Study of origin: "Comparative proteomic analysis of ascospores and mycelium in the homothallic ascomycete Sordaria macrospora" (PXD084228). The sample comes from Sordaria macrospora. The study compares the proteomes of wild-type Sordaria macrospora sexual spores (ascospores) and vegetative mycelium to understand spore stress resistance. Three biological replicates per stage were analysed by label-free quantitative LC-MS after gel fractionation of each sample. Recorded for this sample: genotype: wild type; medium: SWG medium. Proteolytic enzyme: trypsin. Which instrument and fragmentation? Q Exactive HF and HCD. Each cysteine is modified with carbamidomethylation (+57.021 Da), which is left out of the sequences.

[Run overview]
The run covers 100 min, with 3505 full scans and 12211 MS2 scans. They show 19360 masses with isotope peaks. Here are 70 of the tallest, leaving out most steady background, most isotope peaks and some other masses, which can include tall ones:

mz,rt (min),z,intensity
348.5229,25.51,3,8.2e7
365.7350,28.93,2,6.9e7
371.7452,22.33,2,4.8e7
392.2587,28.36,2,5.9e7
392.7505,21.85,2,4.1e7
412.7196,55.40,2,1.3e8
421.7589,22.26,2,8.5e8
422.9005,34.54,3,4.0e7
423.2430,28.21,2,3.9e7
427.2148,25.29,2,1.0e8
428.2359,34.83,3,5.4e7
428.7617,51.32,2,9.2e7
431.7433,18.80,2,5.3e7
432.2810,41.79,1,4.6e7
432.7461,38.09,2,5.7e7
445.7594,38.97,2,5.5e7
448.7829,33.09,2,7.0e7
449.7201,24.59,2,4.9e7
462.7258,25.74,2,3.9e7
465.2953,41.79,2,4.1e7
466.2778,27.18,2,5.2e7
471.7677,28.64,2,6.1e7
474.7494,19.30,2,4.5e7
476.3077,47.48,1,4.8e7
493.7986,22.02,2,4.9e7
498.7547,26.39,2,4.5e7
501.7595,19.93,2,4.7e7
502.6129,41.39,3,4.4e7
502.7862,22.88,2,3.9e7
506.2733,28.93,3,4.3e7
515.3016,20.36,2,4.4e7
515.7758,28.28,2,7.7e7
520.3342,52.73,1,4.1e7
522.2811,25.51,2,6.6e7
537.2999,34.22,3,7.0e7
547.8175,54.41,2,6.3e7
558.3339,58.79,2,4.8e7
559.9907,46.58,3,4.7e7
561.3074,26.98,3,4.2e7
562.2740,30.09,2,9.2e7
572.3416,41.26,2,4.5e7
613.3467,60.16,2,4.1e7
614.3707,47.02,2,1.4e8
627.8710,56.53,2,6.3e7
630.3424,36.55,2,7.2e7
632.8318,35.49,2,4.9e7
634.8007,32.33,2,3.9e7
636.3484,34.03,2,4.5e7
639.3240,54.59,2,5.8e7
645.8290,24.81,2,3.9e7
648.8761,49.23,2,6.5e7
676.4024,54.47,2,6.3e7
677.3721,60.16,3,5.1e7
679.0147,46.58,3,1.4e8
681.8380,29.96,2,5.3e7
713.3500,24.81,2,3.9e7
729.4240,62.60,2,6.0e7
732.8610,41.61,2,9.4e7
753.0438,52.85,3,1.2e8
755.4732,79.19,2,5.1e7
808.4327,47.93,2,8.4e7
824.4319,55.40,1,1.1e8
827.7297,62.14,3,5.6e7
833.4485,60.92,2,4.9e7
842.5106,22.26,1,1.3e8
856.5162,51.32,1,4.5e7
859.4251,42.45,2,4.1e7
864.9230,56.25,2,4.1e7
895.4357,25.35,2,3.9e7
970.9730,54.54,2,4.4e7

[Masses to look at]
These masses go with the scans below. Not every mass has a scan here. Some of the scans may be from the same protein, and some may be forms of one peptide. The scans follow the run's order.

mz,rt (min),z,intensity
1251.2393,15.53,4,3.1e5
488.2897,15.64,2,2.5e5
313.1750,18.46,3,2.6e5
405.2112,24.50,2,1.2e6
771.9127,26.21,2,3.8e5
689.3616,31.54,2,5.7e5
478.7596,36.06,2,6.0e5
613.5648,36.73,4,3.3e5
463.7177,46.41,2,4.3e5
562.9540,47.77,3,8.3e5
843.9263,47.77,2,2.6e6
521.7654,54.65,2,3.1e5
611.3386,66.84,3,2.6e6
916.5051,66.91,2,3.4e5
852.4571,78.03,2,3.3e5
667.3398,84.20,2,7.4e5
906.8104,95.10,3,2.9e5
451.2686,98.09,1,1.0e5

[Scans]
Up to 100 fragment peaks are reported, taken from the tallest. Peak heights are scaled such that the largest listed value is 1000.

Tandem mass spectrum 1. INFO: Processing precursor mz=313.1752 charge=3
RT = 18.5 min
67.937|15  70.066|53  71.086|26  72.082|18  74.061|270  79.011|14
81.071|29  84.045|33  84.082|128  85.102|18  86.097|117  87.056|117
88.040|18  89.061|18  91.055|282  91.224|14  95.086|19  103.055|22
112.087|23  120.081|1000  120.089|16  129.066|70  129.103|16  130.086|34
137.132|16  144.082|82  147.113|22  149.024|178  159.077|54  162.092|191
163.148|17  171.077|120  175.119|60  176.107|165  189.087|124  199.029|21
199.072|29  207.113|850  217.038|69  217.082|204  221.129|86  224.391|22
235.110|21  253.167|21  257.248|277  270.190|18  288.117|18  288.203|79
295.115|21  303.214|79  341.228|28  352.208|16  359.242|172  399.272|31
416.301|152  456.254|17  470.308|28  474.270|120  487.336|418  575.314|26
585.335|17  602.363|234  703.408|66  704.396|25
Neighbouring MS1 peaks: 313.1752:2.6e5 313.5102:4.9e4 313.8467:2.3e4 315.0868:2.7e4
Peak assignments: 147.11 = y1; 74.06 = y1++; 303.21 = y2; 416.30 = y3; 487.34 = y4; 602.36 = y5; 703.41 = y6; 352.21 = y6++; 235.11 = b2; 129.10 = y1-H2O; 130.09 = y1-NH3; 399.27 = y3-NH3; 470.31 = y4-NH3; 585.34 = y5-NH3; 207.11 = a2; 189.09 = int. TD-CO; 199.07 = int. TD-H2O; 217.08 = int. TD; 288.12 = int. TDA; 341.23 = int. ALR; 456.25 = int. DALR; 84.08 = immonium K-NH3; 86.10 = immonium L/I; 88.04 = immonium D; 112.09 = immonium R-NH3; 120.08 = immonium F
Putative IDs:
* SFTDALRK (99%)
Source protein: Oxidoreductase (SMACR_03789, A0A8S9A365)

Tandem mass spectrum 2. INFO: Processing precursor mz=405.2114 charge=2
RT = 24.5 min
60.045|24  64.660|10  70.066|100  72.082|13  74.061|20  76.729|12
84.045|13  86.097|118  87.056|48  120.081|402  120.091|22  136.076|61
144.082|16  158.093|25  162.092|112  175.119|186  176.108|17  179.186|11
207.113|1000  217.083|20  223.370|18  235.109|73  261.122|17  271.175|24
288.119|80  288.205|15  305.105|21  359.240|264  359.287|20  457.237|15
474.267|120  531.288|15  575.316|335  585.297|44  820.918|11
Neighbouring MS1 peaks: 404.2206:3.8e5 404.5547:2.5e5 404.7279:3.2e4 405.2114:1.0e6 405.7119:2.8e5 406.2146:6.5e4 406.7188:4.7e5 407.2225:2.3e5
Against scan 1, the neutral mass is about 128.10 Da lighter. Shared peaks include that scan's b2. Shifted by that mass: scan 1's y2 to 175.12 (y1 here), y3 to 288.21 (y2 here), y4 to 359.24 (y3 here), y5 to 474.27 (y4 here), y6 to 575.32 (y5 here).
Peak assignments: 175.12 = y1; 288.21 = y2; 359.24 = y3; 474.27 = y4; 575.32 = y5; 235.11 = b2; 158.09 = y1-NH3; 271.18 = y2-NH3; 457.24 = y4-NH3; 60.05 = a1; 207.11 = a2; 217.08 = int. TD; 288.12 = int. TDA; 74.06 = immonium T; 86.10 = immonium L/I; 120.08 = immonium F
Putative IDs:
* SFTDALR (99%)
Source protein: Oxidoreductase (SMACR_03789, A0A8S9A365)

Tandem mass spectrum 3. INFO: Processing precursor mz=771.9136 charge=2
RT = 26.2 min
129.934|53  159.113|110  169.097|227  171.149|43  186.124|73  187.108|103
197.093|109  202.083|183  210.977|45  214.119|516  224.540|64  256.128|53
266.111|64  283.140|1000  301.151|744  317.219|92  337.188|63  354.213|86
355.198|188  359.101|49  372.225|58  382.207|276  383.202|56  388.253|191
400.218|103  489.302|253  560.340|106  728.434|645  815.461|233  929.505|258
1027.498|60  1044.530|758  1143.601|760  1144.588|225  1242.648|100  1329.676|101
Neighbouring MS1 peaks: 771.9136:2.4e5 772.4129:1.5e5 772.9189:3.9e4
Peak assignments: 317.22 = y3; 388.25 = y4; 489.30 = y5; 560.34 = y6; 728.43 = y8; 815.46 = y9; 929.51 = y10; 1044.53 = y11; 1143.60 = y12; 214.12 = b2; 301.15 = b3; 400.22 = b4; 1027.50 = y11-NH3; 197.09 = b2-NH3; 283.14 = b3-H2O; 382.21 = b4-H2O; 186.12 = a2; 372.23 = a4; 159.11 = int. SV-CO; 169.10 = int. PA; 187.11 = int. SV; 202.08 = int. NS; 256.13 = int. SPA
Putative IDs:
* VNSVVDNSPAATAGLK (99%)
Source protein: Probable 26S proteasome regulatory subunit p27 (SMACR_04845, A0A8S8ZVB1)

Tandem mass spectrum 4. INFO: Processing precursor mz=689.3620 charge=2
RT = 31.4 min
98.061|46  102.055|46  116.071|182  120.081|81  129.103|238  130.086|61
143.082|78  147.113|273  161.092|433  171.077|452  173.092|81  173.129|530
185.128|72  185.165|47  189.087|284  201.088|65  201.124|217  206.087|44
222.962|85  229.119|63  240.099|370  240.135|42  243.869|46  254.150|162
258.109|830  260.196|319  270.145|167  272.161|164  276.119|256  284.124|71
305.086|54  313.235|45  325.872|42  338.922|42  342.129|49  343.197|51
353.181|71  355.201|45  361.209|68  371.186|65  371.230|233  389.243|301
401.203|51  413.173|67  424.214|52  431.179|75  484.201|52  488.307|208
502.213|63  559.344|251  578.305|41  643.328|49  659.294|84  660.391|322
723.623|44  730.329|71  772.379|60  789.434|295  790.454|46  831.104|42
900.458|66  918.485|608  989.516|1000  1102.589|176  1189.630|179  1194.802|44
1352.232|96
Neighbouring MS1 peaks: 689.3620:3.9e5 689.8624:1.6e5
Peak assignments: 147.11 = y1; 260.20 = y2; 389.24 = y3; 488.31 = y4; 559.34 = y5; 660.39 = y6; 789.43 = y7; 918.49 = y8; 989.52 = y9; 1102.59 = y10; 1189.63 = y11; 189.09 = b2; 276.12 = b3; 129.10 = y1-H2O; 130.09 = y1-NH3; 371.23 = y3-H2O; 900.46 = y8-H2O; 171.08 = b2-H2O; 258.11 = b3-H2O; 161.09 = a2; 173.09 = int. TA; 173.13 = int. SL-CO; 185.13 = int. LA; 201.09 = int. AE; 201.12 = int. SL; 229.12 = int. VE; 254.15 = int. SLA-H2O; 272.16 = int. SLA; 401.20 = int. SLAE; 431.18 = int. AEET; 102.06 = immonium E
Putative IDs:
* TSSLAEETAVELK (99%)
Source protein: Large ribosomal subunit protein mL67 (SMACR_08098, A0A8S8ZSG9)

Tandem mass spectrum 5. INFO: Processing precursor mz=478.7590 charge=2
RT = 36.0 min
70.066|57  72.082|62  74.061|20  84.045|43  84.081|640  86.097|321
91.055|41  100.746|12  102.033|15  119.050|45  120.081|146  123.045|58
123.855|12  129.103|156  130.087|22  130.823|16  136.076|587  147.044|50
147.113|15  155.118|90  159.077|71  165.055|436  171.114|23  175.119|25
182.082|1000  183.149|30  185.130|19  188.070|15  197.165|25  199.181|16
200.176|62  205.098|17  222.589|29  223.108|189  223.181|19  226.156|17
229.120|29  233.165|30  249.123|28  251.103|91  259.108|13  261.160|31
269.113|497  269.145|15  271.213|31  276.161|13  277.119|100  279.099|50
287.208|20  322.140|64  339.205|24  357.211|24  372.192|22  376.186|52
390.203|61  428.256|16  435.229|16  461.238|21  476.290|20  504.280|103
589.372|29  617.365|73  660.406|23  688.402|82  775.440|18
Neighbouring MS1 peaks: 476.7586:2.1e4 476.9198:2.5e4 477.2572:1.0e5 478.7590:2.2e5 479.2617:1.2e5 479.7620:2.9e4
Peak assignments: 182.08 = y1; 269.11 = y2; 357.21 = b3; 504.28 = b4; 617.37 = b5; 688.40 = b6; 775.44 = b7; 251.10 = y2-H2O; 322.14 = y3-H2O; 339.21 = b3-H2O; 200.18 = a2; 589.37 = a5; 660.41 = a6; 159.08 = int. AS; 185.13 = int. LA; 229.12 = int. VE; 233.17 = int. FL-CO; 249.12 = int. EF-CO; 259.11 = int. EF-H2O; 261.16 = int. FL; 277.12 = int. EF; 372.19 = int. EFL-H2O; 376.19 = int. VEF; 390.20 = int. EFL; 461.24 = int. EFLA; 72.08 = immonium V; 84.05 = immonium E-H2O; 84.08 = immonium K-NH3; 86.10 = immonium L/I; 120.08 = immonium F; 136.08 = immonium Y
Putative IDs:
* KVEFLASY (95%)
Source protein: 60S ribosomal protein L6 (SMACR_04364, A0A8S9A6G8)

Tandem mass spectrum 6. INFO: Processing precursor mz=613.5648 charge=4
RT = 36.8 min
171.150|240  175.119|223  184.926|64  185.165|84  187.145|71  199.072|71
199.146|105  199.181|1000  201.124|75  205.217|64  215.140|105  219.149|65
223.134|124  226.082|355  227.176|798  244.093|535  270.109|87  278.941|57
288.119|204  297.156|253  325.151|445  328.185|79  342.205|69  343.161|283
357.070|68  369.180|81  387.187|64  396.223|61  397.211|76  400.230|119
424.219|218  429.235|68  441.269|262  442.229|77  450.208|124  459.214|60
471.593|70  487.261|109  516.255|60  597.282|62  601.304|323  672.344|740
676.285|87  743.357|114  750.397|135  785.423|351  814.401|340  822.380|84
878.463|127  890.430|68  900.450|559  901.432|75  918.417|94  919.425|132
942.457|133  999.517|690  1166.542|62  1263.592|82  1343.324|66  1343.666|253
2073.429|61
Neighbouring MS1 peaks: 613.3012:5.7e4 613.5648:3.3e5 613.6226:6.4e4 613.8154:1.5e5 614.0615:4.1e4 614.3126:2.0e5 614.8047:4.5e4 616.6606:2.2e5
Peak assignments: 175.12 = y1; 459.21 = y3; 743.36 = y7; 814.40 = y8; 942.46 = y9; 1166.54 = y11; 1263.59 = y12; 244.09 = b2; 343.16 = b3; 442.23 = b4; 750.40 = y8-CH4SO; 878.46 = y9-CH4SO; 226.08 = b2-H2O; 325.15 = b3-H2O; 424.22 = b4-H2O; 270.11 = int. ADT-H2O; 288.12 = int. ADT; 387.19 = int. VADT; 429.24 = int. DTLV; 450.21 = int. PSHQ
Putative IDs:
* ENVVVADTLVFPSHQAGAGVM(+15.99)HR picked at isotope +1 (90%)
Source protein: Oxidoreductase (SMACR_03789, A0A8S9A365)

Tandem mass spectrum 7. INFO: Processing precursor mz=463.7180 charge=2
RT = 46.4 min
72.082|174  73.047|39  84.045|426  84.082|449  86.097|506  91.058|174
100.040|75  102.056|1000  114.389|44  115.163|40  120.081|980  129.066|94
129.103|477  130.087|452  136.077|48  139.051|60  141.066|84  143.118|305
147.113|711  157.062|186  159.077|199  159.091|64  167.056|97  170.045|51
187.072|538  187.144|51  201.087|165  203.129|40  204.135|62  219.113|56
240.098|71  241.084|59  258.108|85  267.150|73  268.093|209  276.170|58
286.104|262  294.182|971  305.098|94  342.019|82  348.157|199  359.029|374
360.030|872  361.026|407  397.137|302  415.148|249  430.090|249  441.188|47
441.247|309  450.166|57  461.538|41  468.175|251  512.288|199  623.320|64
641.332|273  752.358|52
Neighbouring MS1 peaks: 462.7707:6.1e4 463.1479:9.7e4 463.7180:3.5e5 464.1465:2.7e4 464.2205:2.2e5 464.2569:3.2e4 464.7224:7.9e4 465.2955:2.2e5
Peak assignments: 147.11 = y1; 294.18 = y2; 441.25 = y3; 512.29 = y4; 641.33 = y5; 100.04 = b1; 157.06 = b2; 286.10 = b3; 415.15 = b4; 129.10 = y1-H2O; 130.09 = y1-NH3; 276.17 = y2-H2O; 623.32 = y5-H2O; 752.36 = y6-H2O; 139.05 = b2-H2O; 268.09 = b3-H2O; 397.14 = b4-H2O; 468.18 = b5-H2O; 129.07 = a2; 258.11 = a3; 159.08 = int. GE-CO; 187.07 = int. GE; 201.09 = int. EA; 219.11 = int. AF; 348.16 = int. EAF; 84.05 = immonium E-H2O; 84.08 = immonium K-NH3; 102.06 = immonium E; 120.08 = immonium F
Putative IDs:
* (+27.99)-AGEEAFFK (85%)
* other (15%)
Source protein: 60S ribosomal protein L6 (SMACR_04364, A0A8S9A6G8)

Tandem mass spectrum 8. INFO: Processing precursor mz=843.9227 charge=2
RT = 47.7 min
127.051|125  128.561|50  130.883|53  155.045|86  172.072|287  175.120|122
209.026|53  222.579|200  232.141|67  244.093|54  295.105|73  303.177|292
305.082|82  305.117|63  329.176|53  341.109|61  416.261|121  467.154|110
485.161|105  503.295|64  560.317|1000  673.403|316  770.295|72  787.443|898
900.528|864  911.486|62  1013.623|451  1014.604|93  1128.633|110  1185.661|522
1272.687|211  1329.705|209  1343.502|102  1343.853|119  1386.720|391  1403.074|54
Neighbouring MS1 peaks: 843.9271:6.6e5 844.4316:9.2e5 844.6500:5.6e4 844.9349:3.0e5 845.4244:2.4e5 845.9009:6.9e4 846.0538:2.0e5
Peak assignments: 175.12 = y1; 232.14 = y2; 303.18 = y3; 416.26 = y4; 503.30 = y5; 560.32 = y6; 673.40 = y7; 787.44 = y8; 900.53 = y9; 1013.62 = y10; 1128.63 = y11; 1185.66 = y12; 1272.69 = y13; 1329.71 = y14; 1386.72 = y15; 172.07 = b2; 155.05 = b2-NH3; 341.11 = b4-NH3; 485.16 = b6-NH3; 770.30 = b9-NH3; 244.09 = int. NE
Putative IDs:
* GNEGGSGDIINIGSIAGR (99%)
Source protein: Oxidoreductase (SMACR_03789, A0A8S9A365)

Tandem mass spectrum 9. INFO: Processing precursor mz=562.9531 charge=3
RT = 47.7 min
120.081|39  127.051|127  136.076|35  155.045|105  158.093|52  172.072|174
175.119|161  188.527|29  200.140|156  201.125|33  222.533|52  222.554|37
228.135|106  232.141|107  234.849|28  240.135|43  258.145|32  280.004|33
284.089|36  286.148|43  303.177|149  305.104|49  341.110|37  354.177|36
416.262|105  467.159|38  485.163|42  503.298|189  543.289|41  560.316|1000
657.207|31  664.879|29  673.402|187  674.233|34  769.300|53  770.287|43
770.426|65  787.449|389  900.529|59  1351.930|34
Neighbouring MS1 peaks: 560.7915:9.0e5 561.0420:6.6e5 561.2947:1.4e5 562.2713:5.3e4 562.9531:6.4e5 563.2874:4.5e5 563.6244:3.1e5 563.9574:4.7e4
The same neutral mass as scan 8, at another charge and at about the same time. Shared peaks include scan 8's y2, y3, y4, y5, y6, y7, y8 and y9.
Peak assignments: 175.12 = y1; 232.14 = y2; 303.18 = y3; 416.26 = y4; 503.30 = y5; 560.32 = y6; 673.40 = y7; 787.45 = y8; 900.53 = y9; 172.07 = b2; 674.23 = b8; 158.09 = y1-NH3; 286.15 = y3-NH3; 543.29 = y6-NH3; 770.43 = y8-NH3; 155.05 = b2-NH3; 284.09 = b3-NH3; 341.11 = b4-NH3; 485.16 = b6-NH3; 657.21 = b8-NH3; 200.14 = int. IN-CO; 201.13 = int. SI; 228.14 = int. IN; 240.14 = int. IGS-H2O; 258.15 = int. IGS
Putative IDs:
* GNEGGSGDIINIGSIAGR (99%)
Source protein: Oxidoreductase (SMACR_03789, A0A8S9A365)

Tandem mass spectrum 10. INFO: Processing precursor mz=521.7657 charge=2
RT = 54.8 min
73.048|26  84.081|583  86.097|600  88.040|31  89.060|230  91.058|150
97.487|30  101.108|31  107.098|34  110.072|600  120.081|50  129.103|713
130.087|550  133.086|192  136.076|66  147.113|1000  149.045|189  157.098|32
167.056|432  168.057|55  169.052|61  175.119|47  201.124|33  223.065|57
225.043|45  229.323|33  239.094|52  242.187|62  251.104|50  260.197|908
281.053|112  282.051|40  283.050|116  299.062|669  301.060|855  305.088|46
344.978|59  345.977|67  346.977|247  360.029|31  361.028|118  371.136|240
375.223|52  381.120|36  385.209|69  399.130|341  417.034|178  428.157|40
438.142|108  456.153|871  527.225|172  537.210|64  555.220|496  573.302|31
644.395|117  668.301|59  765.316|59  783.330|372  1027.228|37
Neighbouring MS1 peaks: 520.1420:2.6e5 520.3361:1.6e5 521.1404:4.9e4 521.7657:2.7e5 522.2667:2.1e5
Peak assignments: 147.11 = y1; 260.20 = y2; 375.22 = y3; 668.30 = b6; 783.33 = b7; 129.10 = y1-H2O; 130.09 = y1-NH3; 242.19 = y2-H2O; 765.32 = b7-H2O; 101.11 = a1; 84.08 = immonium K-NH3; 86.10 = immonium L/I; 88.04 = immonium D; 110.07 = immonium H
Putative IDs:
* KEHEGSDLK (30%)
* other (70%)
Source protein: ABC transporter domain-containing protein (SMACR_00699, A0A8S9A041), if the peptide is right

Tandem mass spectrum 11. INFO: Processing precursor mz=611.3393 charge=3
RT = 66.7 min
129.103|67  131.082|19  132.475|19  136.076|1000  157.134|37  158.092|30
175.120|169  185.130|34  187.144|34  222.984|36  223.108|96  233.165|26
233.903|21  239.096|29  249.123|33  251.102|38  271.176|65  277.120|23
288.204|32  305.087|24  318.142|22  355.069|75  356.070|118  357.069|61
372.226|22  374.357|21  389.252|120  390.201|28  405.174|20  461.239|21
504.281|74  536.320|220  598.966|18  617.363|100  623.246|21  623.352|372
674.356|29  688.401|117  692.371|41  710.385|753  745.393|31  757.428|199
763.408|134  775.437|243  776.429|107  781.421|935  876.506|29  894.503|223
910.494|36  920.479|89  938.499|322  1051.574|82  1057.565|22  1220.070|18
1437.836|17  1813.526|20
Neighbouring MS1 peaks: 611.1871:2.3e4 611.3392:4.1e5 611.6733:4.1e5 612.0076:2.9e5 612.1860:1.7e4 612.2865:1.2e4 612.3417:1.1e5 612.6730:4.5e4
Compared with scan 5, this peptide measures about 875.49 Da heavier. The peaks in common include that scan's b4, b5, b6 and b7. Moved by the same mass: that scan's y1 to 1057.57 (y9 here).
Peak assignments: 175.12 = y1; 288.20 = y2; 389.25 = y3; 536.32 = y4; 623.35 = y5; 710.39 = y6; 781.42 = y7; 894.50 = y8; 1057.57 = y9; 504.28 = b4; 617.36 = b5; 688.40 = b6; 775.44 = b7; 938.50 = b8; 1051.57 = b9; 158.09 = y1-NH3; 271.18 = y2-NH3; 372.23 = y3-NH3; 692.37 = y6-H2O; 763.41 = y7-H2O; 876.51 = y8-H2O; 757.43 = b7-H2O; 920.48 = b8-H2O; 461.24 = b8-NH3++; 157.13 = int. LA-CO; 185.13 = int. LA; 223.11 = int. SY-CO; 249.12 = int. FT; 251.10 = int. SY; 277.12 = int. EF; 390.20 = int. EFL; 136.08 = immonium Y
Putative IDs:
* KVEFLASYLASSFTLR (99%)
Source protein: 60S ribosomal protein L6 (SMACR_04364, A0A8S9A6G8)

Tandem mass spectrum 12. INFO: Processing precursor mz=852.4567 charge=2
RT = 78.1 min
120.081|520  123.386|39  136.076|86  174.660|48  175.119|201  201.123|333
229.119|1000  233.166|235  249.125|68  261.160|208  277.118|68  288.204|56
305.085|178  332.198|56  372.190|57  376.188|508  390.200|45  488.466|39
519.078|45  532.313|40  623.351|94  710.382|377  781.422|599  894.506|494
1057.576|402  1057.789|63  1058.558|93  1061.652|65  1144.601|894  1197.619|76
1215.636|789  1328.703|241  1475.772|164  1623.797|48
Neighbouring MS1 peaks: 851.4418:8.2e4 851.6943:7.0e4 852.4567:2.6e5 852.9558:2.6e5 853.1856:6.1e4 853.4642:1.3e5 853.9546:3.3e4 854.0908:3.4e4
Compared with scan 11, this peptide measures about 128.10 Da lighter. Shared peaks include that scan's y1, y2, y5, y6, y7, y8 and y9. Moved by the same mass: that scan's b4 to 376.19 (b3 here).
Peak assignments: 175.12 = y1; 288.20 = y2; 623.35 = y5; 710.38 = y6; 781.42 = y7; 894.51 = y8; 1057.58 = y9; 1144.60 = y10; 1215.64 = y11; 229.12 = b2; 376.19 = b3; 1197.62 = y11-H2O; 201.12 = a2; 233.17 = int. FL-CO; 249.13 = int. FT; 261.16 = int. FL; 277.12 = int. EF; 332.20 = int. FLA; 372.19 = int. EFL-H2O; 390.20 = int. EFL; 120.08 = immonium F; 136.08 = immonium Y
Putative IDs:
* VEFLASYLASSFTLR (99%)
Source protein: 60S ribosomal protein L6 (SMACR_04364, A0A8S9A6G8)

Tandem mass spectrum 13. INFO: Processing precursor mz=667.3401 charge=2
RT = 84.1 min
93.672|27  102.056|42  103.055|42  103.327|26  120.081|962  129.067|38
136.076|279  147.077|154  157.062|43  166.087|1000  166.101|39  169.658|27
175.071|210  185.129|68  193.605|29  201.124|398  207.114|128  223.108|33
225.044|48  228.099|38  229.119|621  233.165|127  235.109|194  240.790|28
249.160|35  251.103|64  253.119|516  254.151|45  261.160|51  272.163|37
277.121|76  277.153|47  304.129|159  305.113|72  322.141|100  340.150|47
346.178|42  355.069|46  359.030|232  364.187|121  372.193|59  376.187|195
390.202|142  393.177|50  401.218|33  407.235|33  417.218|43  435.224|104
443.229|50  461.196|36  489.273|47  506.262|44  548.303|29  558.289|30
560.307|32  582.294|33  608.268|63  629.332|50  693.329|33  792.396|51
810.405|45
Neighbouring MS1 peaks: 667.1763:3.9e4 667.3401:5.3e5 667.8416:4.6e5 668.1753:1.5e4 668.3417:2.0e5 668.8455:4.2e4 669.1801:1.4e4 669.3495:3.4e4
Compared with scan 12, this peptide measures about 370.23 Da lighter. Shared peaks include scan 12's b2 and b3. Moved by the same mass: scan 12's y5 to 253.12 (y2 here), y6 to 340.15 (y3 here).
Peak assignments: 166.09 = y1; 253.12 = y2; 340.15 = y3; 229.12 = b2; 376.19 = b3; 489.27 = b4; 560.31 = b5; 810.41 = b7; 235.11 = y2-H2O; 322.14 = y3-H2O; 393.18 = y4-H2O; 506.26 = y5-H2O; 629.33 = b6-H2O; 792.40 = b7-H2O; 201.12 = a2; 147.08 = int. SS-CO; 157.06 = int. SS-H2O; 175.07 = int. SS; 185.13 = int. LA; 223.11 = int. SY-CO; 233.17 = int. FL-CO; 249.16 = int. YL-CO; 251.10 = int. SY; 254.15 = int. LAS-H2O; 261.16 = int. FL; 272.16 = int. LAS; 277.12 = int. EF; 277.15 = int. YL; 346.18 = int. SYL-H2O; 364.19 = int. SYL; 372.19 = int. EFL-H2O; 390.20 = int. EFL; 435.22 = int. LASY; 102.06 = immonium E; 120.08 = immonium F; 136.08 = immonium Y
Putative IDs:
* VEFLASYLASSF (99%)
Source protein: 60S ribosomal protein L6 (SMACR_04364, A0A8S9A6G8)

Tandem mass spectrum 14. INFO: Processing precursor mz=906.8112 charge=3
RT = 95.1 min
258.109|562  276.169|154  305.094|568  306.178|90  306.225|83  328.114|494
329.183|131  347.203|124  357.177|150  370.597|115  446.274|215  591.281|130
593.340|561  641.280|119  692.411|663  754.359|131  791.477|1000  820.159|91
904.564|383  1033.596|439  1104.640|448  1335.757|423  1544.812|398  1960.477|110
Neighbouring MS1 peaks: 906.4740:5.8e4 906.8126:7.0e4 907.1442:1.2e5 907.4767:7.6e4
Peak assignments: 276.17 = y2; 347.20 = y3; 446.27 = y4; 593.34 = y5; 692.41 = y6; 791.48 = y7; 904.56 = y8; 1033.60 = y9; 1104.64 = y10; 1544.81 = y14; 258.11 = b3; 357.18 = b4; 591.28 = b6; 329.18 = a4; 328.11 = int. PDD; 641.28 = int. PDDIAE
Putative IDs:
* ADAVYAGVDPLTPDDIAEIVVFVATR picked at isotope +1 (99%)
Source protein: Oxidoreductase (SMACR_03789, A0A8S9A365)

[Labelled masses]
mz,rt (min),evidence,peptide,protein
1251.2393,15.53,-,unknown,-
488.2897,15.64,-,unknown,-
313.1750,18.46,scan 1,SFTDALRK,Oxidoreductase (A0A8S9A365)
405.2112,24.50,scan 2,SFTDALR,Oxidoreductase (A0A8S9A365)
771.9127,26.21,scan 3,VNSVVDNSPAATAGLK,Probable 26S proteasome regulatory subunit p27 (A0A8S8ZVB1)
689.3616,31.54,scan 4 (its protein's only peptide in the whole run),TSSLAEETAVELK,Large ribosomal subunit protein mL67 (A0A8S8ZSG9) (rests on one peptide)
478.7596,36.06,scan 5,KVEFLASY,60S ribosomal protein L6 (A0A8S9A6G8)
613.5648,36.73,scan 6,ENVVVADTLVFPSHQAGAGVM(+15.99)HR picked at isotope +1,Oxidoreductase (A0A8S9A365)
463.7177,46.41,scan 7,(+27.99)-AGEEAFFK,60S ribosomal protein L6 (A0A8S9A6G8)
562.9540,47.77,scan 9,GNEGGSGDIINIGSIAGR,Oxidoreductase (A0A8S9A365)
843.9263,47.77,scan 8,GNEGGSGDIINIGSIAGR,Oxidoreductase (A0A8S9A365)
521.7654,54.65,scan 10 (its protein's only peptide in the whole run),KEHEGSDLK (only a guess),"ABC transporter domain-containing protein (A0A8S9A041), if the peptide is right (rests on one peptide)"
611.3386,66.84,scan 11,KVEFLASYLASSFTLR,60S ribosomal protein L6 (A0A8S9A6G8)
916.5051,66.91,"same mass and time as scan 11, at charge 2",KVEFLASYLASSFTLR,60S ribosomal protein L6 (A0A8S9A6G8)
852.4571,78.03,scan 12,VEFLASYLASSFTLR,60S ribosomal protein L6 (A0A8S9A6G8)
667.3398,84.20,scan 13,VEFLASYLASSF,60S ribosomal protein L6 (A0A8S9A6G8)
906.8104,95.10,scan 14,ADAVYAGVDPLTPDDIAEIVVFVATR picked at isotope +1,Oxidoreductase (A0A8S9A365)
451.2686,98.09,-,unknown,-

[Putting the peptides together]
- Scans 1, 2, 6, 8, 9 and 14: 5 peptides of Oxidoreductase (SMACR_03789, A0A8S9A365). These scans cover residues 254-271, 289-296, 329-354 and 356-378 of its 381 residues.
- Scans 5, 7, 11, 12 and 13: 5 peptides of 60S ribosomal protein L6 (SMACR_04364, A0A8S9A6G8). These scans cover residues 139-146 and 177-192 of its 202 residues.